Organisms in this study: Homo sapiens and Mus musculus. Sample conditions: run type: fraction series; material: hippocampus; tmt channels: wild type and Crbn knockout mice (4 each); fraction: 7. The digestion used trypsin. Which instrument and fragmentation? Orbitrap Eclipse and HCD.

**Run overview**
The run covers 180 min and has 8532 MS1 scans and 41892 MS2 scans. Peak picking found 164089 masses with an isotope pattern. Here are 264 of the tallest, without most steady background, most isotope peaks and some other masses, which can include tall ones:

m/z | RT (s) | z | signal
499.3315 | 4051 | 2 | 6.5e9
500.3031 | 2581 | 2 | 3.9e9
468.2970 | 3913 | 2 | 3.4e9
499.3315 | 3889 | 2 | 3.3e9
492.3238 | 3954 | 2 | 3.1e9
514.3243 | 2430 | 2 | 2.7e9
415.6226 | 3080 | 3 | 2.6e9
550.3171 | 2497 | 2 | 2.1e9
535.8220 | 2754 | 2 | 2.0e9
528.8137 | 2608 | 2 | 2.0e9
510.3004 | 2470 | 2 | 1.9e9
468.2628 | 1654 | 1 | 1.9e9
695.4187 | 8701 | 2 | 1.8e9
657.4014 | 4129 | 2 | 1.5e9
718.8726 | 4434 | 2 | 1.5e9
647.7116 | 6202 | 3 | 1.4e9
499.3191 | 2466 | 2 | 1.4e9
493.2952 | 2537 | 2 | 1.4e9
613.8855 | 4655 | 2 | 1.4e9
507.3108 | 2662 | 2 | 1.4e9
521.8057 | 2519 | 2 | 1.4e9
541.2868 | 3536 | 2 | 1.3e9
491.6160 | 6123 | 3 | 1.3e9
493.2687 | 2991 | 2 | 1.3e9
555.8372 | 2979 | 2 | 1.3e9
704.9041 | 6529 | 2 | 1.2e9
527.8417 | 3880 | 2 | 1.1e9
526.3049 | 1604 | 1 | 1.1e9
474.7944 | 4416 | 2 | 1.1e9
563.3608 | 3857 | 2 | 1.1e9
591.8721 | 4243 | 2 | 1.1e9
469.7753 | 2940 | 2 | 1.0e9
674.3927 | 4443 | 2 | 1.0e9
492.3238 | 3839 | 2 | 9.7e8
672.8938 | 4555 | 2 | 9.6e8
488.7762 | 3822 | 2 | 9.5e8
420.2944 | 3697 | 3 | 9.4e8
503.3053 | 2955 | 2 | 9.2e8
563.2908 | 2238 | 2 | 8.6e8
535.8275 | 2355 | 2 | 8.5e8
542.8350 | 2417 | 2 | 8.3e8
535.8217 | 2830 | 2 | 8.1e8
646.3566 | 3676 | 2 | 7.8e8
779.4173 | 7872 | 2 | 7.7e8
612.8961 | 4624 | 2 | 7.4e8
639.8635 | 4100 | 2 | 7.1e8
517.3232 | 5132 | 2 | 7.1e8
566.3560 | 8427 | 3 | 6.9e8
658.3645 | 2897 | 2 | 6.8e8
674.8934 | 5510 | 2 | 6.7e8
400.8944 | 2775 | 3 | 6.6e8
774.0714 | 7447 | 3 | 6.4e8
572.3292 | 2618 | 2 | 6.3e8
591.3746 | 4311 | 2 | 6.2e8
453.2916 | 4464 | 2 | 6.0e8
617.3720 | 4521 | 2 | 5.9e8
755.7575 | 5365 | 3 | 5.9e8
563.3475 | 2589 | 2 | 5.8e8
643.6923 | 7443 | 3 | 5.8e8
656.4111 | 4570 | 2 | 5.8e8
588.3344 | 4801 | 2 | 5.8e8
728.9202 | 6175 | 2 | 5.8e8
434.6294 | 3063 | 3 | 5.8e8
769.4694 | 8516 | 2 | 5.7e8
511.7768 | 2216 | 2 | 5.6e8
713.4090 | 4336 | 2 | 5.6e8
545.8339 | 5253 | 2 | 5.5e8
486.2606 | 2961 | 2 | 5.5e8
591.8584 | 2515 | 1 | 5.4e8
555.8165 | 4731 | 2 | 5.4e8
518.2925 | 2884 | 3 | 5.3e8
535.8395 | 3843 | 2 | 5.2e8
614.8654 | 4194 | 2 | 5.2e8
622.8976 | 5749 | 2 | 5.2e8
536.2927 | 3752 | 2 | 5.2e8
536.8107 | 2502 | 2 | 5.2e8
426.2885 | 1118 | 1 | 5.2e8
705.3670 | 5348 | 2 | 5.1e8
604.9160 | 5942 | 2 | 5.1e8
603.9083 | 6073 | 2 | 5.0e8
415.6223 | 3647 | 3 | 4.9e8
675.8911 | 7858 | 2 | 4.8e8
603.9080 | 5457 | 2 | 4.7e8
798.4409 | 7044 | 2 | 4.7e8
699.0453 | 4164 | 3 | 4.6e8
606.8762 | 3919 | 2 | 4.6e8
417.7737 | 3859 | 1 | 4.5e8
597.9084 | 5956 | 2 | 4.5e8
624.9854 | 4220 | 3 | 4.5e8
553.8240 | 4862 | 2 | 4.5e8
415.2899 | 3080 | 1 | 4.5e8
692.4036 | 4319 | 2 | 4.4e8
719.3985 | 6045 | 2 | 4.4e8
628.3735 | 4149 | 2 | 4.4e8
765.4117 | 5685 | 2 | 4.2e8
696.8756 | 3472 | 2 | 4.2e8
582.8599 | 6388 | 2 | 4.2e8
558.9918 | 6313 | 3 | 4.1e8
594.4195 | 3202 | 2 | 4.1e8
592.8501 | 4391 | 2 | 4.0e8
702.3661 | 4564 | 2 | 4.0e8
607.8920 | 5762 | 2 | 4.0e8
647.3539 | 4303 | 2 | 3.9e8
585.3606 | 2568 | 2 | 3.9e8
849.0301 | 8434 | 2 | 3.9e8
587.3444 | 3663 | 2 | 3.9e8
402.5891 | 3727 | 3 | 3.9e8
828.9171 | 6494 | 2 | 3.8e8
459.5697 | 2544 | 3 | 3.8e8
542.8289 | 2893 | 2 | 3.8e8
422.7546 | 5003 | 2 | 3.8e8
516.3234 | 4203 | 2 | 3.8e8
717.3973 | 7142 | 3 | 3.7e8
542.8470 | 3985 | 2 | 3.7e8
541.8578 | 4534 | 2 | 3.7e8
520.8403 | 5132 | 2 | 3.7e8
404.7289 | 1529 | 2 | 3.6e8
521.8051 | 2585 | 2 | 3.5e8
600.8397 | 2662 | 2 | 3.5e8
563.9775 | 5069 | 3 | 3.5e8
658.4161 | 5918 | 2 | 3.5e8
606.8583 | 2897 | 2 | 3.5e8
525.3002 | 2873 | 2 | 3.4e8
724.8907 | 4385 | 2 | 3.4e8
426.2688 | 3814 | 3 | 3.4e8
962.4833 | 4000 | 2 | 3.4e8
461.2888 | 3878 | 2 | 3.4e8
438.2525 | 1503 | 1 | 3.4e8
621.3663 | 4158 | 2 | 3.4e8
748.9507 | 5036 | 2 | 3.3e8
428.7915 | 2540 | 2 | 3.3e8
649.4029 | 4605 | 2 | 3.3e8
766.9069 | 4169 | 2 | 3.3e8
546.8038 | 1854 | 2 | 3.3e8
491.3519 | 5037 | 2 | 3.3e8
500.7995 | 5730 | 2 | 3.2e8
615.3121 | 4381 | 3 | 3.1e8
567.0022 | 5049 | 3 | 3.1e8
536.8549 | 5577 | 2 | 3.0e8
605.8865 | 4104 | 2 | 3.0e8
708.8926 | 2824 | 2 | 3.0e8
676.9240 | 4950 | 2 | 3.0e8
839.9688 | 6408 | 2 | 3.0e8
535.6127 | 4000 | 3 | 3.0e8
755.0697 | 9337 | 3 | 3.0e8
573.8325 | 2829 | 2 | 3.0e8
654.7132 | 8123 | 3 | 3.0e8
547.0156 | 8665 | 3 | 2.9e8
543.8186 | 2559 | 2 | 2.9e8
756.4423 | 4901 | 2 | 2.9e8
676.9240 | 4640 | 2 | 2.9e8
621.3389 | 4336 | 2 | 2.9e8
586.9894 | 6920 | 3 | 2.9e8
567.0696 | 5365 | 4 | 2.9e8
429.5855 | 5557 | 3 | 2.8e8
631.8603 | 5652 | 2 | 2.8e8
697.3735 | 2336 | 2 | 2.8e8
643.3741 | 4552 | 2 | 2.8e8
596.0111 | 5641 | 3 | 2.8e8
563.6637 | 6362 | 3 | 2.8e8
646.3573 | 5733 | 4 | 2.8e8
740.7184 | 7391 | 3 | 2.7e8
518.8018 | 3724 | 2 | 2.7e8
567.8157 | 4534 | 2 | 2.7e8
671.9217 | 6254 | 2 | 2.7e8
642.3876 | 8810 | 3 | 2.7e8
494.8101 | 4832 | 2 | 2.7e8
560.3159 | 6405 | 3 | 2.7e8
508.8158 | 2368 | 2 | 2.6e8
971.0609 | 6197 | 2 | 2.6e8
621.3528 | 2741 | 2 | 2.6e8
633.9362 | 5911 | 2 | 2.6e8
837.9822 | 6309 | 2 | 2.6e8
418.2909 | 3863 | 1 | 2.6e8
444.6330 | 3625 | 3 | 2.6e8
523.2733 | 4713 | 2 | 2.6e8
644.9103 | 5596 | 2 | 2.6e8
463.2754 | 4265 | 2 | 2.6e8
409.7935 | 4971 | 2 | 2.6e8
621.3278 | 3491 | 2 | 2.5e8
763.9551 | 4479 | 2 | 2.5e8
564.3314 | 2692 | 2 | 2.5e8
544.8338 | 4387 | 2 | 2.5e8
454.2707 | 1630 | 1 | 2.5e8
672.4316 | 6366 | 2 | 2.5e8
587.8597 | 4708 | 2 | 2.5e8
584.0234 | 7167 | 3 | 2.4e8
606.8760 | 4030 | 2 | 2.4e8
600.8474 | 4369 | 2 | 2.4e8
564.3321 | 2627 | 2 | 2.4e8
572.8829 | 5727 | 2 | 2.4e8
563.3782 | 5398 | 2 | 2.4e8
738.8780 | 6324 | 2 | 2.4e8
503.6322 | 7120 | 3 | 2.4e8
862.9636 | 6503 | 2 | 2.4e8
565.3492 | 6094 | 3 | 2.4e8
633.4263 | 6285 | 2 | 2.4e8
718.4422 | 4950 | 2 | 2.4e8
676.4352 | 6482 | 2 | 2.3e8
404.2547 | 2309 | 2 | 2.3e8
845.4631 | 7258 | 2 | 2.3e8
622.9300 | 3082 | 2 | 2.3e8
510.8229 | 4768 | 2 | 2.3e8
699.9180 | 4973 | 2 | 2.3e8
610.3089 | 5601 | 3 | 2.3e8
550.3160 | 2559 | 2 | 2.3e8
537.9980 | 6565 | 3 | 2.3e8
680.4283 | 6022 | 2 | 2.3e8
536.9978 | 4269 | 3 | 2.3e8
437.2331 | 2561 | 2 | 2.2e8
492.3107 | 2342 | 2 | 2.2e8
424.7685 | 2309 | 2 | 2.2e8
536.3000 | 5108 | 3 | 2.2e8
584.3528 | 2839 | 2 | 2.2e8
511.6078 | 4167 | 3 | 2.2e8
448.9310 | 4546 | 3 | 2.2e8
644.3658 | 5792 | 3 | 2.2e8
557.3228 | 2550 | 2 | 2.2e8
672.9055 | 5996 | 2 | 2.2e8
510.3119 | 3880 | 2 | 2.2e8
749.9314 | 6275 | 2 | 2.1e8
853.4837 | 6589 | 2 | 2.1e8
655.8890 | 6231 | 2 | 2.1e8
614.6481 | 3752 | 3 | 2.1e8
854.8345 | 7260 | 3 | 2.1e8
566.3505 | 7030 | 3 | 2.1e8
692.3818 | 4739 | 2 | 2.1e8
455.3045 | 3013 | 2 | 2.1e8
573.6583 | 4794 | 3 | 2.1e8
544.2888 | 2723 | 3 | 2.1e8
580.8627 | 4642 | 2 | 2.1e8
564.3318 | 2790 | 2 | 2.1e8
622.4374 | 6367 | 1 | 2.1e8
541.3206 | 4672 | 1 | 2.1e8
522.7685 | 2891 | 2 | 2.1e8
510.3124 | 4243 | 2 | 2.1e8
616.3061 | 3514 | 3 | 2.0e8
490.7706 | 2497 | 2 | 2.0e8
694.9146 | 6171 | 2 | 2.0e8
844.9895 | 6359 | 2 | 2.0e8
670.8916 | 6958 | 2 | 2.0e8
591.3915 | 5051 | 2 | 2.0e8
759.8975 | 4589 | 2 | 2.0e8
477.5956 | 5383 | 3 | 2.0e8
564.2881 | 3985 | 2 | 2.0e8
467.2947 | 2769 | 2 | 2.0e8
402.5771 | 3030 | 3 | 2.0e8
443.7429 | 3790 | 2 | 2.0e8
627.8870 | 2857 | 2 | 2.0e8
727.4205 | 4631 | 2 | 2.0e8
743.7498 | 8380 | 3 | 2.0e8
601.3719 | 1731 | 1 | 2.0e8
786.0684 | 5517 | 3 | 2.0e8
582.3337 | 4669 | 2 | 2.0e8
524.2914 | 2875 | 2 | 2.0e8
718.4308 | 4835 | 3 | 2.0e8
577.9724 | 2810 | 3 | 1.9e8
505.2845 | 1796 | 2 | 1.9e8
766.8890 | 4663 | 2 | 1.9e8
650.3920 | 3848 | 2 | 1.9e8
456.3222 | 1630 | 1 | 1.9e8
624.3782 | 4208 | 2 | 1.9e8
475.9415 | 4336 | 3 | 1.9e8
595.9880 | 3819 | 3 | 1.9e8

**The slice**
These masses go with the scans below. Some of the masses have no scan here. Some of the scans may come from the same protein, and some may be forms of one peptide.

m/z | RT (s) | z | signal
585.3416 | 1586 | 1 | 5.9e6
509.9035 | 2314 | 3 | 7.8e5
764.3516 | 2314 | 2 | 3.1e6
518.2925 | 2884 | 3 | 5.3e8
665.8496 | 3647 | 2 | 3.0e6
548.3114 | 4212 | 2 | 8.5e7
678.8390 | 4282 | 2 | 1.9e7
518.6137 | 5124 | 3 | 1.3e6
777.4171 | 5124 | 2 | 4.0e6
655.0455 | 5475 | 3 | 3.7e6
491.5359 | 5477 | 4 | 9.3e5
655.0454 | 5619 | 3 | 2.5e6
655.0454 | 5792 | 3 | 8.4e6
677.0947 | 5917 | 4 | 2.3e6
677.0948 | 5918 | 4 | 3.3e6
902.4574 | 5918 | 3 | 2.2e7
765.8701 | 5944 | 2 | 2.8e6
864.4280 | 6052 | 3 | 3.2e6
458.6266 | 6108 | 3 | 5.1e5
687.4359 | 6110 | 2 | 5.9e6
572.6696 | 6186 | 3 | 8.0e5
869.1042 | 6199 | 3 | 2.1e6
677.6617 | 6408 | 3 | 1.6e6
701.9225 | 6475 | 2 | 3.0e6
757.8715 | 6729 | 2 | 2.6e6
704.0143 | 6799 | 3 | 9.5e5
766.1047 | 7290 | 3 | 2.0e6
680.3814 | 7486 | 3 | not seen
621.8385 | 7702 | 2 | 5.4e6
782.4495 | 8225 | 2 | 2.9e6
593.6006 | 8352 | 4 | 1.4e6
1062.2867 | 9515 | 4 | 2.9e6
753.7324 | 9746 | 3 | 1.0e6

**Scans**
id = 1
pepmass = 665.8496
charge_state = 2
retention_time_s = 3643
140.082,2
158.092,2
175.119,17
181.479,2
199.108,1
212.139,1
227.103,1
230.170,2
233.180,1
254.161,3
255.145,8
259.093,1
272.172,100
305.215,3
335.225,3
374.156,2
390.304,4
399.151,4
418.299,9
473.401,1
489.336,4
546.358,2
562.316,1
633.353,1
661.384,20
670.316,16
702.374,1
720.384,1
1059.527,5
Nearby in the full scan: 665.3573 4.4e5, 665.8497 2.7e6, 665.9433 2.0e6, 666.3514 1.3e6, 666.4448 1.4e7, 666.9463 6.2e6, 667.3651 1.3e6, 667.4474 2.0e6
Explained peaks: 175.12 -> y(1), 272.17 -> y(2), 670.32 -> y(6), 418.30 -> b(1), 489.34 -> b(2), 546.36 -> b(3), 661.38 -> b(4), 1059.53 -> b(8), 158.09 -> y(1)-NH3, 254.16 -> y(2)-H2O, 255.15 -> y(2)-NH3, 390.30 -> a(1), 399.15 -> internal DPGE, 305.22 -> intact tag
Best match: (tmtpro)-LAGDPGEDPR
How sure: confident, 99%

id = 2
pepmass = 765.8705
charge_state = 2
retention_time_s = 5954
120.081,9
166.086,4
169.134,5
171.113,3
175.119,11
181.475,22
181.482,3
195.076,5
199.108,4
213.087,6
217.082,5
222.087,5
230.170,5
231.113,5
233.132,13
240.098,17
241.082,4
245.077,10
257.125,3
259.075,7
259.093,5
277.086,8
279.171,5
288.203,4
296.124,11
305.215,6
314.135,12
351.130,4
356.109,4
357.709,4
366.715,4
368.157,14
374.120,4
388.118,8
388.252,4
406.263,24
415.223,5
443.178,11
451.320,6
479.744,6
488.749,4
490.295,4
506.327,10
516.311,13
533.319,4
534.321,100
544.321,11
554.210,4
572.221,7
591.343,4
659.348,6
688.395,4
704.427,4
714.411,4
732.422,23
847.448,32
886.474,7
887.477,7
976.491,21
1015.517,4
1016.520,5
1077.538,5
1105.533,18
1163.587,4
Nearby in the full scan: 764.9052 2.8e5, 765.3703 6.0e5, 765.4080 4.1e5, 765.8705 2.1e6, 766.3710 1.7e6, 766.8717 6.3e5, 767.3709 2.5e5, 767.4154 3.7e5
Explained peaks: 166.09 -> y(1), 279.17 -> y(2), 406.26 -> b(1), 534.32 -> b(2), 732.42 -> b(4), 847.45 -> b(5), 976.49 -> b(6), 1105.53 -> b(7), 516.31 -> b(2)-H2O, 714.41 -> b(4)-H2O, 506.33 -> a(2), 704.43 -> a(4), 1077.54 -> a(7), 171.11 -> internal PT-CO, 199.11 -> internal PT, 217.08 -> internal TD, 241.08 -> internal EE-H2O, 245.08 -> internal DE, 259.08 -> internal EM(ox)-H2O, 259.09 -> internal EE, 277.09 -> internal EM(ox), 296.12 -> internal PTD-H2O, 314.14 -> internal PTD, 356.11 -> internal DEE-H2O, 374.12 -> internal DEE, 443.18 -> internal PTDE, 572.22 -> internal PTDEE, 120.08 -> imm. F, 305.22 -> intact tag
Best match: (tmtpro)-TQPTDEEM(ox)LF
How sure: confident, 99%

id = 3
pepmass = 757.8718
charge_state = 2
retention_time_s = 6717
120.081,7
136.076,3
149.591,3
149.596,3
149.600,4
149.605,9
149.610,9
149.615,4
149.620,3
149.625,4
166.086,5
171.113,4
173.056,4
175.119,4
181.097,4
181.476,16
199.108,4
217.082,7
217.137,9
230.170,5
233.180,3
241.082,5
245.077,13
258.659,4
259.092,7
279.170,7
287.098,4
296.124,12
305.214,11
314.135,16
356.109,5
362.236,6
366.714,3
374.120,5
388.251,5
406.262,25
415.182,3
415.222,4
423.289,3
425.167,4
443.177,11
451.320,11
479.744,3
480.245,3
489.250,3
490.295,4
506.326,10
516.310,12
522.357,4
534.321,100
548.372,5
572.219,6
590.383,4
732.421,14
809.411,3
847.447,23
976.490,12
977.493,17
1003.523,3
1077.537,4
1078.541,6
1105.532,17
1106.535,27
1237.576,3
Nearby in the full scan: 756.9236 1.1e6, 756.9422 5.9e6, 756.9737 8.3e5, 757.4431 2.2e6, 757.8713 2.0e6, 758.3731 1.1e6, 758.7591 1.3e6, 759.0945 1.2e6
Relative to scan 2, the neutral mass is about 16.00 Da lighter. Shared peaks include scan 2's b(1), b(2), b(4), b(5), b(6), b(7), y(1) and y(2).
Explained peaks: 166.09 -> y(1), 279.17 -> y(2), 406.26 -> b(1), 534.32 -> b(2), 732.42 -> b(4), 847.45 -> b(5), 976.49 -> b(6), 1105.53 -> b(7), 516.31 -> b(2)-H2O, 506.33 -> a(2), 1077.54 -> a(7), 171.11 -> internal PT-CO, 181.10 -> internal PT-H2O, 199.11 -> internal PT, 217.08 -> internal TD, 241.08 -> internal EE-H2O, 245.08 -> internal DE, 259.09 -> internal EE, 296.12 -> internal PTD-H2O, 314.14 -> internal PTD, 356.11 -> internal DEE-H2O, 374.12 -> internal DEE, 443.18 -> internal PTDE, 572.22 -> internal PTDEE, 120.08 -> imm. F, 305.21 -> intact tag
Best match: (tmtpro)-TQPTDEEMLF
How sure: confident, 99%

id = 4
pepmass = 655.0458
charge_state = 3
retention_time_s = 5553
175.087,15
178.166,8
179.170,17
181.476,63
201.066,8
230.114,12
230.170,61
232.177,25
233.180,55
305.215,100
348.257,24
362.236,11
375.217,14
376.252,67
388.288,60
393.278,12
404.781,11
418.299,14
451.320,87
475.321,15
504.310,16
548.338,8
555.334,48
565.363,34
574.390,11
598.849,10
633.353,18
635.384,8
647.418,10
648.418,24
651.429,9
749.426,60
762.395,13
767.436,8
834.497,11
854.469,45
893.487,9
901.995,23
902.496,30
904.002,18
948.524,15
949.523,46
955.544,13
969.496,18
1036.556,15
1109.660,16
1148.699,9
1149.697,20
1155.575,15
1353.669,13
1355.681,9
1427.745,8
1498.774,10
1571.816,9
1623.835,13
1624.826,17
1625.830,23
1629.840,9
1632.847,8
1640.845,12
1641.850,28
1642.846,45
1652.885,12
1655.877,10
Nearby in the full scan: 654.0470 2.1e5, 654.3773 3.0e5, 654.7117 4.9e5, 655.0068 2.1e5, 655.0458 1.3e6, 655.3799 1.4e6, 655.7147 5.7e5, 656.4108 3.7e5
Explained peaks: 451.32 -> y(1), 565.36 -> y(2), 767.44 -> y(3), 854.47 -> y(4), 969.50 -> y(5), 1155.58 -> y(6), 376.25 -> b(1), 404.78 -> b(2)²⁺, 1109.66 -> b(4), 555.33 -> b(4)²⁺, 598.85 -> b(5)²⁺, 548.34 -> y(2)-NH3, 749.43 -> y(3)-H2O, 348.26 -> a(1), 305.22 -> intact tag
Best match: (tmtpro)-AK(tmtpro)WDSW(ox)NK(tmtpro)
How sure: fairly confident, 90%

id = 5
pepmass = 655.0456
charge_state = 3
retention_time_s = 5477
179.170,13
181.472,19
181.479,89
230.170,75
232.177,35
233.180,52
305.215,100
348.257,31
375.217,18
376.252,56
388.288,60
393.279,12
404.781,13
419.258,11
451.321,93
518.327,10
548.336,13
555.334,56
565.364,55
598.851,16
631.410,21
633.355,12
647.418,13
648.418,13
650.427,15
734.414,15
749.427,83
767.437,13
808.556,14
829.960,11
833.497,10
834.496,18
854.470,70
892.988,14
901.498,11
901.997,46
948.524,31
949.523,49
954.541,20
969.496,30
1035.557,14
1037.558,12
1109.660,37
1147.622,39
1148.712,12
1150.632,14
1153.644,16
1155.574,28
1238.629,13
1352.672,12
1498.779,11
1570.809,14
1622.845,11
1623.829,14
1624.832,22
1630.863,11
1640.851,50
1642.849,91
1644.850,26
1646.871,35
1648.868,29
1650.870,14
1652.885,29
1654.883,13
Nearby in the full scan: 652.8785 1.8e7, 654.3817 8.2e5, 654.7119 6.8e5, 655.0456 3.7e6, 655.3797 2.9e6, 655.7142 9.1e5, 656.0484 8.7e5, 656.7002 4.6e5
The same precursor as scan 4. Shared peaks include scan 4's b(4)²⁺, b(5)²⁺, y(1), y(2), y(3), y(4), y(5) and y(6).
Explained peaks: 451.32 -> y(1), 565.36 -> y(2), 767.44 -> y(3), 854.47 -> y(4), 969.50 -> y(5), 1155.57 -> y(6), 376.25 -> b(1), 808.56 -> b(2), 404.78 -> b(2)²⁺, 1109.66 -> b(4), 555.33 -> b(4)²⁺, 598.85 -> b(5)²⁺, 548.34 -> y(2)-NH3, 749.43 -> y(3)-H2O, 348.26 -> a(1), 734.41 -> internal K(tmtpro)WD, 305.22 -> intact tag
Best match: (tmtpro)-AK(tmtpro)WDSW(ox)NK(tmtpro)
How sure: fairly confident, 90%

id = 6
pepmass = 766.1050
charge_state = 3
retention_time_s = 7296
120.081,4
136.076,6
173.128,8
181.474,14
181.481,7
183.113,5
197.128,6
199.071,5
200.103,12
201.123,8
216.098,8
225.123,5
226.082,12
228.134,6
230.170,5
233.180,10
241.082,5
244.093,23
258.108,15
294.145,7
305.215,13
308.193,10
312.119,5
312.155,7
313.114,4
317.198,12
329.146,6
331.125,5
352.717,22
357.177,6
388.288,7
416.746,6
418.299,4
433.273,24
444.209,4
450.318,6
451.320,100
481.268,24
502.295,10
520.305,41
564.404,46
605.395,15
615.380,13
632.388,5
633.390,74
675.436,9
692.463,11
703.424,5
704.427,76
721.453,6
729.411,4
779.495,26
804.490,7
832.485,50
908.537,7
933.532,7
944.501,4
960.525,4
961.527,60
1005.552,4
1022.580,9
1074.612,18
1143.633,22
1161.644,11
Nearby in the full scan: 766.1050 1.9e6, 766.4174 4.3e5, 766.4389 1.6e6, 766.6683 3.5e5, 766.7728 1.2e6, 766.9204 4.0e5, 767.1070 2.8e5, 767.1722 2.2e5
Explained peaks: 451.32 -> y(1), 564.40 -> y(2), 692.46 -> y(3), 779.50 -> y(4), 908.54 -> y(5), 1022.58 -> y(6), 433.27 -> b(1), 520.31 -> b(2), 633.39 -> b(3), 704.43 -> b(4), 832.49 -> b(5), 961.53 -> b(6), 1074.61 -> b(7), 1161.64 -> b(8), 675.44 -> y(3)-NH3, 1005.55 -> y(6)-NH3, 502.30 -> b(2)-H2O, 615.38 -> b(3)-H2O, 944.50 -> b(6)-NH3, 1143.63 -> b(8)-H2O, 605.40 -> a(3), 804.49 -> a(5), 933.53 -> a(6), 173.13 -> internal SL-CO, 183.11 -> internal SL-H2O, 200.10 -> internal AQ, 201.12 -> internal SL, 216.10 -> internal SQ, 226.08 -> internal NE-H2O, 228.13 -> internal LN, 244.09 -> internal NE, 258.11 -> internal QE, 313.11 -> internal NES-H2O, 329.15 -> internal AQE, 331.13 -> internal NES, 357.18 -> internal LNE, 444.21 -> internal SLNE, 305.22 -> intact tag
Best match: (tmtpro)-QSLAQELSLNESQIK(tmtpro)
How sure: confident, 99%

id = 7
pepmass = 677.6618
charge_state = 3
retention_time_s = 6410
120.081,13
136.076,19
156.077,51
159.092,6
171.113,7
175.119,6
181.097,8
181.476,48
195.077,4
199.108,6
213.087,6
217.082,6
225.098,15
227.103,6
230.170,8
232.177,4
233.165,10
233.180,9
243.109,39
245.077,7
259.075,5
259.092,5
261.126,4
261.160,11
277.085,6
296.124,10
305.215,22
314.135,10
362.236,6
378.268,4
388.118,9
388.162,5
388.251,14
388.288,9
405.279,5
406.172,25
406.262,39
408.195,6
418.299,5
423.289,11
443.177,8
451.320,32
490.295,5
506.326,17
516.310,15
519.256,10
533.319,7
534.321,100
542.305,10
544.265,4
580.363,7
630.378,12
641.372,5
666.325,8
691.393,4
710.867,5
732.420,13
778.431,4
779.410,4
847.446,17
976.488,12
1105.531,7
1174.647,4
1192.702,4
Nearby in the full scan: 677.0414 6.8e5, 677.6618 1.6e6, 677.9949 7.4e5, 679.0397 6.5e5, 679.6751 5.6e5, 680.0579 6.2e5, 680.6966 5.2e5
Relative to scan 2, this peptide measures about 500.24 Da heavier. Recurring here: that scan's b(1), b(2), b(4), b(5), b(6) and b(7). Shifted by that mass: scan 2's y(1) to 666.33 (y(5) here), y(2) to 779.41 (y(6) here).
Explained peaks: 156.08 -> y(1), 243.11 -> y(2), 406.17 -> y(3), 519.26 -> y(4), 666.33 -> y(5), 779.41 -> y(6), 406.26 -> b(1), 534.32 -> b(2), 732.42 -> b(4), 847.45 -> b(5), 976.49 -> b(6), 1105.53 -> b(7), 225.10 -> y(2)-H2O, 388.16 -> y(3)-H2O, 516.31 -> b(2)-H2O, 378.27 -> a(1), 506.33 -> a(2), 171.11 -> internal PT-CO, 181.10 -> internal PT-H2O, 199.11 -> internal PT, 217.08 -> internal TD, 233.17 -> internal LF-CO, 245.08 -> internal DE, 259.08 -> internal EM(ox)-H2O, 259.09 -> internal EE, 261.13 -> internal M(ox)L, 261.16 -> internal LF, 277.09 -> internal EM(ox), 296.12 -> internal PTD-H2O, 314.14 -> internal PTD, 408.20 -> internal M(ox)LF, 443.18 -> internal PTDE, 120.08 -> imm. F, 136.08 -> imm. Y, 305.22 -> intact tag
Best match: (tmtpro)-TQPTDEEM(ox)LFIYSH
How sure: confident, 99%

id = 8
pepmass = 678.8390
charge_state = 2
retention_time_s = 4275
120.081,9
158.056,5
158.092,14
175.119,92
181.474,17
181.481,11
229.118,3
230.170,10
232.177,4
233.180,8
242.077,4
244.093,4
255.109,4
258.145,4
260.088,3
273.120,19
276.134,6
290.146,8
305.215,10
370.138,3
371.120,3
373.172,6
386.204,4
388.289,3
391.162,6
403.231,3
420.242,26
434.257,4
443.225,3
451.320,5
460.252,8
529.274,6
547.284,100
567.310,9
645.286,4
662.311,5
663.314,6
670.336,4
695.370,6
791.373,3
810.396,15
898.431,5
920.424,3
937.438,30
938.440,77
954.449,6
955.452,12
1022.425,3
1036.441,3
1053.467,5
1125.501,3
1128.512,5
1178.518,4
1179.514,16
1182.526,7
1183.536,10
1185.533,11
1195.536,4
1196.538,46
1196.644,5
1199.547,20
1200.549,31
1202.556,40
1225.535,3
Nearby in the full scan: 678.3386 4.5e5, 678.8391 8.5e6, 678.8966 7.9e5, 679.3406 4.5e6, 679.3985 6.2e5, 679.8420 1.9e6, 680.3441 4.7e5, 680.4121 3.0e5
Explained peaks: 175.12 -> y(1), 290.15 -> y(2), 403.23 -> y(3), 460.25 -> y(4), 547.28 -> y(5), 662.31 -> y(6), 937.44 -> y(8), 420.24 -> b(1), 567.31 -> b(2), 695.37 -> b(3), 810.40 -> b(4), 954.45 -> b(6), 158.09 -> y(1)-NH3, 273.12 -> y(2)-NH3, 386.20 -> y(3)-NH3, 443.23 -> y(4)-NH3, 529.27 -> y(5)-H2O, 645.29 -> y(6)-NH3, 229.12 -> internal LD, 242.08 -> internal DSG-H2O, 244.09 -> internal QD, 258.15 -> internal SGL, 260.09 -> internal DSG, 276.13 -> internal FQ, 373.17 -> internal DSGL, 391.16 -> internal FQD, 120.08 -> imm. F, 305.22 -> intact tag
Best match: (tmtpro)-DFQDSGLDR
How sure: confident, 99%

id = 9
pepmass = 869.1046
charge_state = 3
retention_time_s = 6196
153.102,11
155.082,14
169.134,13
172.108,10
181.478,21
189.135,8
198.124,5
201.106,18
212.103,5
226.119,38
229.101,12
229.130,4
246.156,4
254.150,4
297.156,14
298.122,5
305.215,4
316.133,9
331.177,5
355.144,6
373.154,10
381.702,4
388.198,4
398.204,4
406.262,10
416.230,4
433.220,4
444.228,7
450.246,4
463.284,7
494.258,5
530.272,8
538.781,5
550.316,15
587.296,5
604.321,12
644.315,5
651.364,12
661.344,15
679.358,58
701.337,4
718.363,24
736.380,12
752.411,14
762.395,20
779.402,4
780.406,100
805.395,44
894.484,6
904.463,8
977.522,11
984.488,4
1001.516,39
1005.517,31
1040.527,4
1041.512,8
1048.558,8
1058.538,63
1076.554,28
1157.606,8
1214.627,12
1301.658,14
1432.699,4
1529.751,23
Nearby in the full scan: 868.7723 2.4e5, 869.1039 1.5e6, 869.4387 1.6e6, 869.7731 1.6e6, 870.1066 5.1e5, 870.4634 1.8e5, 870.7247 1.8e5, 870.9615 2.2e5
Explained peaks: 189.14 -> y(1), 246.16 -> y(2), 450.25 -> y(4), 604.32 -> y(6), 661.34 -> y(7), 331.18 -> y(7)²⁺, 718.36 -> y(8), 805.40 -> y(9), 904.46 -> y(10), 1001.52 -> y(11), 1058.54 -> y(12), 1157.61 -> y(13), 1214.63 -> y(14), 1301.66 -> y(15), 1432.70 -> y(16), 1529.75 -> y(17), 406.26 -> b(1), 463.28 -> b(2), 550.32 -> b(3), 679.36 -> b(4), 780.41 -> b(5), 1005.52 -> b(7), 1076.55 -> b(8), 172.11 -> y(1)-NH3, 229.13 -> y(2)-NH3, 433.22 -> y(4)-NH3, 587.30 -> y(6)-NH3, 644.32 -> y(7)-NH3, 701.34 -> y(8)-NH3, 984.49 -> y(11)-NH3, 1040.53 -> y(12)-H2O, 1041.51 -> y(12)-NH3, 762.40 -> b(5)-H2O, 651.36 -> a(4), 752.41 -> a(5), 977.52 -> a(7), 1048.56 -> a(8), 155.08 -> internal GP, 198.12 -> internal PQ-CO, 201.11 -> internal PM-CO, 212.10 -> internal GGP, 226.12 -> internal PQ, 229.10 -> internal PM, 254.15 -> internal VGP, 297.16 -> internal PQA, 298.12 -> internal PMS-H2O, 316.13 -> internal PMS, 373.15 -> internal PMSG, 398.20 -> internal TPQA, 305.22 -> intact tag
Best match: (tmtpro)-TGSETPQAPMSGVGPVSGGPGGFGR(me)
How sure: fairly confident, 90%

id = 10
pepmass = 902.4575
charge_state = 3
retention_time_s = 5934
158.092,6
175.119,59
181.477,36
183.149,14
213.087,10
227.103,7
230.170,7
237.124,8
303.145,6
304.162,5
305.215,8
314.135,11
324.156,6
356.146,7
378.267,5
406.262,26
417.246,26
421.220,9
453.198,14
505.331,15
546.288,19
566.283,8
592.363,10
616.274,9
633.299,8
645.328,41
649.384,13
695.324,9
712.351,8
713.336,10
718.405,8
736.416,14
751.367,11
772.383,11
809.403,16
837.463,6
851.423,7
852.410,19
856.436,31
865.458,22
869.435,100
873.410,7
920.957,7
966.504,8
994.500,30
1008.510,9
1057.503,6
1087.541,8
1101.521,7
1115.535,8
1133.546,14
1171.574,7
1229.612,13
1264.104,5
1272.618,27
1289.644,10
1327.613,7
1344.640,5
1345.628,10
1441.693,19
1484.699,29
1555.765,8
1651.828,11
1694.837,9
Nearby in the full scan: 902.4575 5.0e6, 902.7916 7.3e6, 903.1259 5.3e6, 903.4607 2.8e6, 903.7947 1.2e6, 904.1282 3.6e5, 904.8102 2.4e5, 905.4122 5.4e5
Explained peaks: 175.12 -> y(1), 304.16 -> y(2), 417.25 -> y(3), 546.29 -> y(4), 772.38 -> y(6), 869.44 -> y(7), 1289.64 -> y(10), 645.33 -> y(10)²⁺, 751.37 -> y(12)²⁺, 856.44 -> y(14)²⁺, 920.96 -> y(15)²⁺, 1057.50 -> y(18)²⁺, 406.26 -> b(1), 505.33 -> b(2), 592.36 -> b(3), 649.38 -> b(4), 736.42 -> b(5), 865.46 -> b(6), 994.50 -> b(7), 158.09 -> y(1)-NH3, 851.42 -> y(7)-H2O, 852.41 -> y(7)-NH3, 1008.51 -> y(8)-NH3, 1171.57 -> y(9)-NH3, 1272.62 -> y(10)-NH3, 1484.70 -> y(12)-NH3, 1694.84 -> y(14)-NH3, 718.41 -> b(5)-H2O, 378.27 -> a(1), 837.46 -> a(6), 966.50 -> a(7), 213.09 -> internal PD, 227.10 -> internal EP, 314.14 -> internal PDT, 324.16 -> internal PPE, 356.15 -> internal EEP, 421.22 -> internal TYR, 453.20 -> internal PPEE, 566.28 -> internal PPEEL, 633.30 -> internal PDTYR, 695.32 -> internal PPEELE, 305.22 -> intact tag
Best match: (tmtpro)-TVSGSEEPLPDTYRPPEELER
How sure: confident, 99%

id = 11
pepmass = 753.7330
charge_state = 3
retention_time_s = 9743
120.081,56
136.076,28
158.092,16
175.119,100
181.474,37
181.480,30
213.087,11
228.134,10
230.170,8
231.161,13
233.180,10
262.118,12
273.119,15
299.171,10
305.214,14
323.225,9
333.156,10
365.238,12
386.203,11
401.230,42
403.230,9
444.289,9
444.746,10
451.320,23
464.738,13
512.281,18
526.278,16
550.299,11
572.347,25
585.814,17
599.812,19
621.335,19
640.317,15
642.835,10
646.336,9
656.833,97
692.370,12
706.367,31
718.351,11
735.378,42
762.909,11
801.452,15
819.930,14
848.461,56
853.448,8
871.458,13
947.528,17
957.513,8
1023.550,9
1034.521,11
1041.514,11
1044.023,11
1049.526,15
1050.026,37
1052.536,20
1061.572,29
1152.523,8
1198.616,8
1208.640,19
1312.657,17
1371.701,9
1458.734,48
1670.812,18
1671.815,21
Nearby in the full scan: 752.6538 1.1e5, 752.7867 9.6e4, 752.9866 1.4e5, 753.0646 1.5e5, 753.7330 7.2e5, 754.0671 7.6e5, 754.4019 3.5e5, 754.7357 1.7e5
Explained peaks: 175.12 -> y(1), 403.23 -> y(3), 550.30 -> y(4), 621.34 -> y(5), 735.38 -> y(6), 848.46 -> y(7), 947.53 -> y(8), 1061.57 -> y(9), 1208.64 -> y(10), 1371.70 -> y(11), 1458.73 -> y(12), 1670.81 -> y(14), 231.16 -> b(1)²⁺, 801.45 -> b(4), 401.23 -> b(4)²⁺, 444.75 -> b(5)²⁺, 526.28 -> b(6)²⁺, 1198.62 -> b(7), 599.81 -> b(7)²⁺, 1312.66 -> b(8), 656.83 -> b(8)²⁺, 706.37 -> b(9)²⁺, 762.91 -> b(10)²⁺, 819.93 -> b(11)²⁺, 158.09 -> y(1)-NH3, 273.12 -> y(2)-NH3, 386.20 -> y(3)-NH3, 718.35 -> y(6)-NH3, 572.35 -> b(2)-NH3, 871.46 -> b(5)-NH3, 1034.52 -> b(6)-NH3, 213.09 -> internal PD, 228.13 -> internal LN, 262.12 -> internal FN, 299.17 -> internal LNA, 333.16 -> internal NAF, 120.08 -> imm. F, 136.08 -> imm. Y, 305.21 -> intact tag, 1671.82 -> y(14) iso1
Best match: (tmtpro)-RQPDSYFNVLNAFLDR
How sure: confident, 99%

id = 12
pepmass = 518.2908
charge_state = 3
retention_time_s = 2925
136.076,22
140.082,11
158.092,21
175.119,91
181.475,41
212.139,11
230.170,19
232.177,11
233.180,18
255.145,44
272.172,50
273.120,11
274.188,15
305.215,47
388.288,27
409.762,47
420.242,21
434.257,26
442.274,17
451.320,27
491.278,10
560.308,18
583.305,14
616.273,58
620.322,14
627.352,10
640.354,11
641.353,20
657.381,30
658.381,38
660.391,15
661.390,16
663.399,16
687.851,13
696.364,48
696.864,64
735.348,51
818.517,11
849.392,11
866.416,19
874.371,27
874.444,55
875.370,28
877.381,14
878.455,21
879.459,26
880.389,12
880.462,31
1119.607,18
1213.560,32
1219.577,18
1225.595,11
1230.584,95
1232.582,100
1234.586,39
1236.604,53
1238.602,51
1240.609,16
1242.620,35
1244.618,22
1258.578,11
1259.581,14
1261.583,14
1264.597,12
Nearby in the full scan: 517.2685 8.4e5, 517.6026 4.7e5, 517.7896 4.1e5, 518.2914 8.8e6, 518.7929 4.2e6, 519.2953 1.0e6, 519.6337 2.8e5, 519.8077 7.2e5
Explained peaks: 175.12 -> y(1), 272.17 -> y(2), 818.52 -> y(4), 409.76 -> y(4)²⁺, 1119.61 -> y(7), 560.31 -> y(7)²⁺, 434.26 -> b(1), 491.28 -> b(2), 620.32 -> b(3), 735.35 -> b(4), 849.39 -> b(5), 641.35 -> b(6)²⁺, 158.09 -> y(1)-NH3, 255.15 -> y(2)-NH3, 305.22 -> intact tag
Best match: (tmtpro)-EGEN(deam)NK(tmtpro)PR
How sure: confident, 99%

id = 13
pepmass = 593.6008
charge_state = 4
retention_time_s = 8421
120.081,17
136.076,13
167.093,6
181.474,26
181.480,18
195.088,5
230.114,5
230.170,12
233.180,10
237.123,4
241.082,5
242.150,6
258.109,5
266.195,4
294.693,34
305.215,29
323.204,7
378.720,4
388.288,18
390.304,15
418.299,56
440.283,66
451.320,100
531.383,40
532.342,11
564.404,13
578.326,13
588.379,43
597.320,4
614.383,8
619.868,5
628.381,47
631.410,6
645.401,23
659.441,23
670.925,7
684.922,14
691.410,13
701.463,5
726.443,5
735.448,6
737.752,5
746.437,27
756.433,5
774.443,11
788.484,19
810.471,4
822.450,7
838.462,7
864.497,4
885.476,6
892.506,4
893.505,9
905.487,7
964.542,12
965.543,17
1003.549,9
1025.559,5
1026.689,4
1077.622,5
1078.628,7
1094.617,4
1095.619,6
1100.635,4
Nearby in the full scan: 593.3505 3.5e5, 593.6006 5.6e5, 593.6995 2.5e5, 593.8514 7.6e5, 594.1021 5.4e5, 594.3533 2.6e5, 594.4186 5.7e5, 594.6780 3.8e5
Explained peaks: no ion series assigned
Best match: no confident match

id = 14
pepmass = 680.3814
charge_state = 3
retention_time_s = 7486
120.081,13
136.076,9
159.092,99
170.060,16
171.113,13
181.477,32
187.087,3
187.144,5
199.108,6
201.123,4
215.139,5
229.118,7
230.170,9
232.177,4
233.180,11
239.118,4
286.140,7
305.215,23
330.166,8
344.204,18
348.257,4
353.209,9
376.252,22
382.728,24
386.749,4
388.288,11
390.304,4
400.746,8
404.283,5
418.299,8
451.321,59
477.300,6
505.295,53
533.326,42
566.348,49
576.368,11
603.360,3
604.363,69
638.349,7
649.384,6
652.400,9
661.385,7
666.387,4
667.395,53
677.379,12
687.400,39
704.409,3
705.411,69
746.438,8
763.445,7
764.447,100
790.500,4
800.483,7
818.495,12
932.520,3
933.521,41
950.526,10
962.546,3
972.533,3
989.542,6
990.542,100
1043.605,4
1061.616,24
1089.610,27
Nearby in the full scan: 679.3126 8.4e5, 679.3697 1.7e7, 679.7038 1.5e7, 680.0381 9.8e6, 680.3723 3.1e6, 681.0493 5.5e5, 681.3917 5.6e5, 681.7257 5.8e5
Explained peaks: 451.32 -> y(1), 566.35 -> y(2), 667.40 -> y(3), 764.45 -> y(4), 382.73 -> y(4)²⁺, 950.53 -> y(5), 376.25 -> b(1), 505.30 -> b(2), 604.36 -> b(3), 705.41 -> b(4), 818.50 -> b(5), 933.52 -> b(6), 990.54 -> b(7), 1089.61 -> b(8), 649.38 -> y(3)-H2O, 746.44 -> y(4)-H2O, 932.52 -> y(5)-H2O, 687.40 -> b(4)-H2O, 800.48 -> b(5)-H2O, 972.53 -> b(7)-H2O, 348.26 -> a(1), 477.30 -> a(2), 576.37 -> a(3), 790.50 -> a(5), 962.55 -> a(7), 1061.62 -> a(8), 171.11 -> internal PT-CO, 187.14 -> internal TL-CO, 199.11 -> internal PT, 201.12 -> internal VT, 215.14 -> internal TL, 229.12 -> internal EV, 286.14 -> internal LDG, 330.17 -> internal EVT, 159.09 -> imm. W, 305.22 -> intact tag
Best match: (tmtpro)-AEVTLDGVWPTDK(tmtpro)
How sure: confident, 99%

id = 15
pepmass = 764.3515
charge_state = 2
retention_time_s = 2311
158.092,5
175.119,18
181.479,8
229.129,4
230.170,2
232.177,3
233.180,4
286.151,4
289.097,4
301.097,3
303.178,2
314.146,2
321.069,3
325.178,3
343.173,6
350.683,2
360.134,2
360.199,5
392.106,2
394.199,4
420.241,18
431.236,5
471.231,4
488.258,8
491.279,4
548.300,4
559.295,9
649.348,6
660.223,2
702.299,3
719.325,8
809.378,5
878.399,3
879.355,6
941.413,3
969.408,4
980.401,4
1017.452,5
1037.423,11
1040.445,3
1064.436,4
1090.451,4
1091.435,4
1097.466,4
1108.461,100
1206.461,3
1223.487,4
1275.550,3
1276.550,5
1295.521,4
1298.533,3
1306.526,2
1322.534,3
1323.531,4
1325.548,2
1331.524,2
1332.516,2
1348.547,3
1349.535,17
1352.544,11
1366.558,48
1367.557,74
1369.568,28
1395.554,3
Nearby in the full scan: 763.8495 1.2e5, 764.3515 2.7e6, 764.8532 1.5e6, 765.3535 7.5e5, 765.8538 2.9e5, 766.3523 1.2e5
Explained peaks: 175.12 -> y(1), 303.18 -> y(3), 360.20 -> y(4), 431.24 -> y(5), 488.26 -> y(6), 559.30 -> y(7), 719.33 -> y(8), 879.36 -> y(9), 980.40 -> y(10), 1037.42 -> y(11), 1108.46 -> y(12), 420.24 -> b(1), 491.28 -> b(2), 548.30 -> b(3), 649.35 -> b(4), 809.38 -> b(5), 969.41 -> b(6), 1040.45 -> b(7), 1097.47 -> b(8), 158.09 -> y(1)-NH3, 229.13 -> y(2)-NH3, 286.15 -> y(3)-NH3, 343.17 -> y(4)-NH3, 471.23 -> y(6)-NH3, 702.30 -> y(8)-NH3, 1090.45 -> y(12)-H2O, 1091.44 -> y(12)-NH3, 941.41 -> a(6), 289.10 -> internal C(cam)AG, 321.07 -> internal C(cam)C(cam), 360.13 -> internal C(cam)AGA, 392.11 -> internal C(cam)C(cam)A
Best match: (tmtpro)-DAGTC(cam)C(cam)AGAGGAR
How sure: confident, 99%

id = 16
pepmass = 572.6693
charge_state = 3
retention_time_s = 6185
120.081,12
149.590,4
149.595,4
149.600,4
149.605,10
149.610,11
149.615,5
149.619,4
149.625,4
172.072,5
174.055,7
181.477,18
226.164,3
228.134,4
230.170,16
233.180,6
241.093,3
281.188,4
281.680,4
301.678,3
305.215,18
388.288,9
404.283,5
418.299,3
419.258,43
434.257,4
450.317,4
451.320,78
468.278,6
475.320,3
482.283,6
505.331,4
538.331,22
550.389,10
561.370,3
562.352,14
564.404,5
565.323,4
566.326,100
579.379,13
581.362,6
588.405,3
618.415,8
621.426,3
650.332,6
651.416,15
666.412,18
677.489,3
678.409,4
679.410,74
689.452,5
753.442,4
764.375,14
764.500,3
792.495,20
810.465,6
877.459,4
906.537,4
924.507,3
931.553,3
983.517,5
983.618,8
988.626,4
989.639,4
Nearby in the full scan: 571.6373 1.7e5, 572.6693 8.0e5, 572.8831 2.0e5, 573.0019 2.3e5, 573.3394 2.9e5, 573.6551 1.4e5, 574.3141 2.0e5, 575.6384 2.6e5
Explained peaks: 451.32 -> y(1), 226.16 -> y(1)²⁺, 579.38 -> y(2), 666.41 -> y(3), 753.44 -> y(4), 810.47 -> y(5), 924.51 -> y(6), 419.26 -> b(1), 566.33 -> b(2), 679.41 -> b(3), 792.50 -> b(4), 906.54 -> b(5), 561.37 -> y(2)-H2O, 562.35 -> y(2)-NH3, 281.68 -> y(2)-NH3²⁺, 538.33 -> a(2), 651.42 -> a(3), 764.50 -> a(4), 172.07 -> internal NG, 228.13 -> internal LN, 120.08 -> imm. F, 305.22 -> intact tag
Best match: (tmtpro)-NFLLNGSSQK(tmtpro)
How sure: confident, 99%

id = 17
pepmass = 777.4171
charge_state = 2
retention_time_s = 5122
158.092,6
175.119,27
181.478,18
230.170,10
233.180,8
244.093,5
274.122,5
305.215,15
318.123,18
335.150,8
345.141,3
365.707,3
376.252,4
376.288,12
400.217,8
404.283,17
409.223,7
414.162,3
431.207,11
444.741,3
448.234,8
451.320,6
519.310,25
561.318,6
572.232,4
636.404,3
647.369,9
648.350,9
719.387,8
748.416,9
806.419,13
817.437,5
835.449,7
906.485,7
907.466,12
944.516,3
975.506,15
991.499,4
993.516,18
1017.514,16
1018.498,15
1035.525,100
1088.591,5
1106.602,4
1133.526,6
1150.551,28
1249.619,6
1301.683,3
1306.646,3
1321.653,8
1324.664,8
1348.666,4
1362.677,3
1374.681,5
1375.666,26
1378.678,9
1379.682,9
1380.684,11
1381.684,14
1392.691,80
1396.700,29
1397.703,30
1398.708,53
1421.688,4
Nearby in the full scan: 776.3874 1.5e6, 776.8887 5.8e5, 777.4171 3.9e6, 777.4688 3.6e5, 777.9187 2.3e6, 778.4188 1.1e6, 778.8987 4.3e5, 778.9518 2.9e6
Explained peaks: 175.12 -> y(1), 335.15 -> y(2), 448.23 -> y(3), 561.32 -> y(4), 648.35 -> y(5), 719.39 -> y(6), 806.42 -> y(7), 907.47 -> y(8), 1035.53 -> y(9), 1150.55 -> y(10), 404.28 -> b(1), 519.31 -> b(2), 647.37 -> b(3), 748.42 -> b(4), 835.45 -> b(5), 906.49 -> b(6), 993.52 -> b(7), 1106.60 -> b(8), 158.09 -> y(1)-NH3, 318.12 -> y(2)-NH3, 431.21 -> y(3)-NH3, 1017.51 -> y(9)-H2O, 1018.50 -> y(9)-NH3, 1133.53 -> y(10)-NH3, 817.44 -> b(5)-H2O, 975.51 -> b(7)-H2O, 1088.59 -> b(8)-H2O, 376.29 -> a(1), 244.09 -> internal DQ, 274.12 -> internal LC(cam), 345.14 -> internal DQT, 305.22 -> intact tag
Best match: (tmtpro)-VDQTSASILC(cam)R
How sure: confident, 99%

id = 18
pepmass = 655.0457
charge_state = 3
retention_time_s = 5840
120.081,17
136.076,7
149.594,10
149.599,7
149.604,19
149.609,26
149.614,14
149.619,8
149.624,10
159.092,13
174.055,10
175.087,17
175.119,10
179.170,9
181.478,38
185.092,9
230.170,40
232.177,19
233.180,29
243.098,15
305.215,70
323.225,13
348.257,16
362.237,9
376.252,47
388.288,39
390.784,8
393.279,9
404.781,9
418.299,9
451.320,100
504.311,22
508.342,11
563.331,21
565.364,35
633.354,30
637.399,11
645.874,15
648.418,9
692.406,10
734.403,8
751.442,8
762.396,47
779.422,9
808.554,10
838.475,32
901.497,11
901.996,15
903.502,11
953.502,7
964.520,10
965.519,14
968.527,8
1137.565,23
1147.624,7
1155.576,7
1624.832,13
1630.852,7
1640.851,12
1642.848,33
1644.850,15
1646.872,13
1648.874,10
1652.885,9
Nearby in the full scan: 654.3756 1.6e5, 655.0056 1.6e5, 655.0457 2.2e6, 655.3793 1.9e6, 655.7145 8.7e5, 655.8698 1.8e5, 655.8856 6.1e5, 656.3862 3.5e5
Same precursor as scan 4, but 5 min later. A modification may sit on another residue here, which would move the fragments between the two sites. Recurring here: that scan's b(1), b(2)²⁺, y(1), y(2) and y(6).
Explained peaks: 451.32 -> y(1), 565.36 -> y(2), 751.44 -> y(3), 838.48 -> y(4), 953.50 -> y(5), 1155.58 -> y(6), 376.25 -> b(1), 808.55 -> b(2), 404.78 -> b(2)²⁺, 563.33 -> b(4)²⁺, 1137.57 -> y(6)-H2O, 348.26 -> a(1), 159.09 -> imm. W, 305.22 -> intact tag
Best match: (tmtpro)-AK(tmtpro)W(ox)DSWNK(tmtpro)
How sure: fairly confident, 90%

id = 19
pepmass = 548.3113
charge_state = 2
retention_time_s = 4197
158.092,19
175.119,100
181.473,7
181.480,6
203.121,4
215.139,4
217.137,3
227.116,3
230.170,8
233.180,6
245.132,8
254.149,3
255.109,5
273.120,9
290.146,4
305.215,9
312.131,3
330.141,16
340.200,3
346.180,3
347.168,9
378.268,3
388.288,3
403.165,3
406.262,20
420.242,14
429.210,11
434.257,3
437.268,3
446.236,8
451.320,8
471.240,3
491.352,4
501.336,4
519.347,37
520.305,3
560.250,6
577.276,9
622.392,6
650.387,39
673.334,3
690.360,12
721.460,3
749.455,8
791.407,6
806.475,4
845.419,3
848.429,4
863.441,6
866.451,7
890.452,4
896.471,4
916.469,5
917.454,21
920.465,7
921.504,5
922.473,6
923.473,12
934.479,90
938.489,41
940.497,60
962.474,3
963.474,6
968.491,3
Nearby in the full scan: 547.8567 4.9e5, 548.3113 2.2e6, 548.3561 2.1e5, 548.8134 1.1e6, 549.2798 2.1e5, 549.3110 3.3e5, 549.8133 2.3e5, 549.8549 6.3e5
Explained peaks: 175.12 -> y(1), 290.15 -> y(2), 347.17 -> y(3), 446.24 -> y(4), 577.28 -> y(5), 690.36 -> y(6), 406.26 -> b(1), 519.35 -> b(2), 650.39 -> b(3), 749.46 -> b(4), 806.48 -> b(5), 921.50 -> b(6), 158.09 -> y(1)-NH3, 273.12 -> y(2)-NH3, 330.14 -> y(3)-NH3, 429.21 -> y(4)-NH3, 560.25 -> y(5)-NH3, 673.33 -> y(6)-NH3, 501.34 -> b(2)-H2O, 378.27 -> a(1), 491.35 -> a(2), 622.39 -> a(3), 721.46 -> a(4), 217.14 -> internal LM-CO, 245.13 -> internal LM, 403.17 -> internal MVGD, 305.22 -> intact tag
Best match: (tmtpro)-TLMVGDR
How sure: confident, 99%

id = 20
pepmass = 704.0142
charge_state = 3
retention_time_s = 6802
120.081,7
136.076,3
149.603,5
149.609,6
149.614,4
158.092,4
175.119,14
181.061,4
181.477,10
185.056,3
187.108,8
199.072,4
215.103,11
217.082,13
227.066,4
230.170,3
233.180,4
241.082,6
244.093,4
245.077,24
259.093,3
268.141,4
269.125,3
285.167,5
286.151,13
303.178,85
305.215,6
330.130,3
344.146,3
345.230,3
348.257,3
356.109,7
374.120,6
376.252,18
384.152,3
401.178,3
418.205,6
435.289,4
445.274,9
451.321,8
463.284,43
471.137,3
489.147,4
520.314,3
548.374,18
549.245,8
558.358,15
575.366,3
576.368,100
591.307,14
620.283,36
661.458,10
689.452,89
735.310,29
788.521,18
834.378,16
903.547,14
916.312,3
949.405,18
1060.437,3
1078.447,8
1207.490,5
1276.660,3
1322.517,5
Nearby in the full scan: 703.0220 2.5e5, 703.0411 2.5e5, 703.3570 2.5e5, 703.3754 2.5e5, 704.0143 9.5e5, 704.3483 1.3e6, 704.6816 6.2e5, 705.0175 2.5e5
Explained peaks: 175.12 -> y(1), 303.18 -> y(2), 418.21 -> y(3), 549.25 -> y(4), 620.28 -> y(5), 735.31 -> y(6), 834.38 -> y(7), 949.41 -> y(8), 1078.45 -> y(9), 1207.49 -> y(10), 1322.52 -> y(11), 376.25 -> b(1), 463.28 -> b(2), 576.37 -> b(3), 689.45 -> b(4), 788.52 -> b(5), 903.55 -> b(6), 1276.66 -> b(9), 158.09 -> y(1)-NH3, 285.17 -> y(2)-H2O, 286.15 -> y(2)-NH3, 401.18 -> y(3)-NH3, 1060.44 -> y(9)-H2O, 445.27 -> b(2)-H2O, 558.36 -> b(3)-H2O, 348.26 -> a(1), 435.29 -> a(2), 548.37 -> a(3), 661.46 -> a(4), 187.11 -> internal VD-CO, 215.10 -> internal VD, 217.08 -> internal DE-CO, 227.07 -> internal DE-H2O, 241.08 -> internal EE-H2O, 244.09 -> internal DQ, 245.08 -> internal DE, 259.09 -> internal EE, 330.13 -> internal DVD, 344.15 -> internal VDE, 356.11 -> internal DEE-H2O, 374.12 -> internal DEE, 489.15 -> internal DEED, 305.22 -> intact tag
Best match: (tmtpro)-ASLLVDEEDVDAMDQR
How sure: confident, 99%

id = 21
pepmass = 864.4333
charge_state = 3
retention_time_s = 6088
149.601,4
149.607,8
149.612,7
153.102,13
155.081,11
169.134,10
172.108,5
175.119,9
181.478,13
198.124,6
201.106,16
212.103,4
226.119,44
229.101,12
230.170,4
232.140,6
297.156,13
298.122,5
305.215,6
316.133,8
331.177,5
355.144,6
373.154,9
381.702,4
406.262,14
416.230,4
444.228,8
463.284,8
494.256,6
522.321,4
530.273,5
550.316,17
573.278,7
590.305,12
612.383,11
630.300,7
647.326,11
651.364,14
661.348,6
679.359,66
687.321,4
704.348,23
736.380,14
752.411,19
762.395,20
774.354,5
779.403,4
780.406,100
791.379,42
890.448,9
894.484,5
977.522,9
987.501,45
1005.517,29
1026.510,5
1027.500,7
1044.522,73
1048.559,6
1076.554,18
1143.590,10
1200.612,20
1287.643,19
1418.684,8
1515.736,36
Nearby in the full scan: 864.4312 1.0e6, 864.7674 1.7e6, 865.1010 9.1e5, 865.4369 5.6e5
Compared with scan 9, this peptide measures about 14.01 Da lighter. Shared peaks include scan 9's b(1), b(2), b(3), b(4), b(5), b(7) and b(8). Shifted by that mass: scan 9's y(1) to 175.12, y(2) to 232.14, y(6) to 590.31, y(7) to 647.33, y(8) to 704.35.
Explained peaks: 175.12 -> y(1), 232.14 -> y(2), 590.31 -> y(6), 647.33 -> y(7), 704.35 -> y(8), 791.38 -> y(9), 890.45 -> y(10), 987.50 -> y(11), 494.26 -> y(11)²⁺, 1044.52 -> y(12), 1143.59 -> y(13), 1200.61 -> y(14), 1287.64 -> y(15), 1418.68 -> y(16), 1515.74 -> y(17), 406.26 -> b(1), 463.28 -> b(2), 550.32 -> b(3), 679.36 -> b(4), 780.41 -> b(5), 1005.52 -> b(7), 1076.55 -> b(8), 573.28 -> y(6)-NH3, 630.30 -> y(7)-NH3, 687.32 -> y(8)-NH3, 774.35 -> y(9)-NH3, 1026.51 -> y(12)-H2O, 1027.50 -> y(12)-NH3, 661.35 -> b(4)-H2O, 762.40 -> b(5)-H2O, 522.32 -> a(3), 651.36 -> a(4), 752.41 -> a(5), 977.52 -> a(7), 1048.56 -> a(8), 155.08 -> internal GP, 198.12 -> internal PQ-CO, 201.11 -> internal PM-CO, 212.10 -> internal GGP, 226.12 -> internal PQ, 229.10 -> internal PM, 297.16 -> internal PQA, 298.12 -> internal PMS-H2O, 316.13 -> internal PMS, 373.15 -> internal PMSG, 305.22 -> intact tag
Best match: (tmtpro)-TGSETPQAPMSGVGPVSGGPGGFGR
How sure: confident, 99%

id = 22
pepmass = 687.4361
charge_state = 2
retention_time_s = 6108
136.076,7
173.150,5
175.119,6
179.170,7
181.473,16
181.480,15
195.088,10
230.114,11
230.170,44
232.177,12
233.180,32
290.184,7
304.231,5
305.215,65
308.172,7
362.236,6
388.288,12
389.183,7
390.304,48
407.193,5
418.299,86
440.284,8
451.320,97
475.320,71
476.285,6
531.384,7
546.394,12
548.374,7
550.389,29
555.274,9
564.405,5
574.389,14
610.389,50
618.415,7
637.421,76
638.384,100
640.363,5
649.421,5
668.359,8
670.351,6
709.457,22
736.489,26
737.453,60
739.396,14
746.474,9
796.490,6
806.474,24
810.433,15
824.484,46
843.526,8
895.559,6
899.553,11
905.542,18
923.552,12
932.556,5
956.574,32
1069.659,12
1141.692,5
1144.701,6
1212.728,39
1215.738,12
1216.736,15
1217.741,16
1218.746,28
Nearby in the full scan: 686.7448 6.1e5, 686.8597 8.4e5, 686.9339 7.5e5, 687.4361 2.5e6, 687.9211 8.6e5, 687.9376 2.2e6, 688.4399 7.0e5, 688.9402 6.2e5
Explained peaks: 451.32 -> y(1), 550.39 -> y(2), 637.42 -> y(3), 736.49 -> y(4), 899.55 -> y(5), 956.57 -> y(6), 418.30 -> b(1), 475.32 -> b(2), 638.38 -> b(3), 737.45 -> b(4), 824.48 -> b(5), 923.55 -> b(6), 806.47 -> b(5)-H2O, 905.54 -> b(6)-H2O, 390.30 -> a(1), 610.39 -> a(3), 709.46 -> a(4), 796.49 -> a(5), 895.56 -> a(6), 407.19 -> internal GYVS, 136.08 -> imm. Y, 305.22 -> intact tag
Best match: (tmtpro)-LGYVSVK(tmtpro)
How sure: confident, 99%

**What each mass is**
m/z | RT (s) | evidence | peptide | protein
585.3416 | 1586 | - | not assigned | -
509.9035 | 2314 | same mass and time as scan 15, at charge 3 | (tmtpro)-DAGTC(cam)C(cam)AGAGGAR | En2
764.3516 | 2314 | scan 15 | (tmtpro)-DAGTC(cam)C(cam)AGAGGAR | En2
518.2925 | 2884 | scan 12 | (tmtpro)-EGEN(deam)NK(tmtpro)PR | Cbx5
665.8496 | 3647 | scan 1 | (tmtpro)-LAGDPGEDPR | Pdxp
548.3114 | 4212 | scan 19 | (tmtpro)-TLMVGDR | Pdxp (or a close relative)
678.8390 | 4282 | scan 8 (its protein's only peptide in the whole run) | (tmtpro)-DFQDSGLDR | Tbcc (rests on one peptide)
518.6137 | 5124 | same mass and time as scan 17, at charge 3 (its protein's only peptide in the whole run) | (tmtpro)-VDQTSASILC(cam)R | Elp5 (rests on one peptide)
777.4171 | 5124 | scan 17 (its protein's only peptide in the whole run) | (tmtpro)-VDQTSASILC(cam)R | Elp5 (rests on one peptide)
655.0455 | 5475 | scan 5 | (tmtpro)-AK(tmtpro)WDSW(ox)NK(tmtpro) | Dbi
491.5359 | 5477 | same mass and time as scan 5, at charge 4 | (tmtpro)-AK(tmtpro)WDSW(ox)NK(tmtpro) | Dbi
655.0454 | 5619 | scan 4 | (tmtpro)-AK(tmtpro)WDSW(ox)NK(tmtpro) | Dbi
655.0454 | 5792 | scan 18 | (tmtpro)-AK(tmtpro)W(ox)DSWNK(tmtpro) | Dbi
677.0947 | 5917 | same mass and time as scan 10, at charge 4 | (tmtpro)-TVSGSEEPLPDTYRPPEELER | Opalin
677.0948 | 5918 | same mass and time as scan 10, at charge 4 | (tmtpro)-TVSGSEEPLPDTYRPPEELER | Opalin
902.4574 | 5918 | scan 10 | (tmtpro)-TVSGSEEPLPDTYRPPEELER | Opalin
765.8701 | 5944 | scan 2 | (tmtpro)-TQPTDEEM(ox)LF | Dbi
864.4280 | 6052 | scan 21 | (tmtpro)-TGSETPQAPMSGVGPVSGGPGGFGR | Pspc1
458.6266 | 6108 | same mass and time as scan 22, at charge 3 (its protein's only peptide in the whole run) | (tmtpro)-LGYVSVK(tmtpro) | Larp6 (rests on one peptide)
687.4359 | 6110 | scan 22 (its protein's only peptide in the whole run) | (tmtpro)-LGYVSVK(tmtpro) | Larp6 (rests on one peptide)
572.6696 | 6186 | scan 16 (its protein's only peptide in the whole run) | (tmtpro)-NFLLNGSSQK(tmtpro) | TMEM132B (rests on one peptide)
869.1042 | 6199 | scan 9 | (tmtpro)-TGSETPQAPMSGVGPVSGGPGGFGR(me) | Pspc1
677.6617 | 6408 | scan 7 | (tmtpro)-TQPTDEEM(ox)LFIYSH | Dbi
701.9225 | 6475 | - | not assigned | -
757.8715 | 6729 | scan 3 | (tmtpro)-TQPTDEEMLF | Dbi
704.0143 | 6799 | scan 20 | (tmtpro)-ASLLVDEEDVDAMDQR | Nup98
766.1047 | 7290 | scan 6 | (tmtpro)-QSLAQELSLNESQIK(tmtpro) | En2
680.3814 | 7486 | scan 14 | (tmtpro)-AEVTLDGVWPTDK(tmtpro) | Nup98
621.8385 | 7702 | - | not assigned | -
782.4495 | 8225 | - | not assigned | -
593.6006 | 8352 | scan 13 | not assigned | -
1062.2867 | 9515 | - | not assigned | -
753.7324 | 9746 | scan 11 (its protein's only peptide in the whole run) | (tmtpro)-RQPDSYFNVLNAFLDR | Atg4b (rests on one peptide)

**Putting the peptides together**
- Scans 1 and 19: 2 peptides of Chronophin (Pdxp, P60487). These scans cover residues 129-138 and 229-235 of its 292 residues. 1 of the peptides could also come from a close relative.
- Scans 2, 3, 4, 5, 7 and 18: 3 peptides of Acyl-CoA-binding protein (Dbi, P31786). These scans cover residues 18-31 and 54-61 of its 87 residues.
- Scans 6 and 15: 2 peptides of Homeobox protein engrailed-2 (En2, P09066). These scans cover residues 80-92 and 266-280 of its 324 residues.
- Scans 14 and 20: 2 peptides of Nuclear pore complex protein Nup98-Nup96 (Nup98, Q6PFD9). These scans cover residues 819-831 and 996-1011 of its 1816 residues.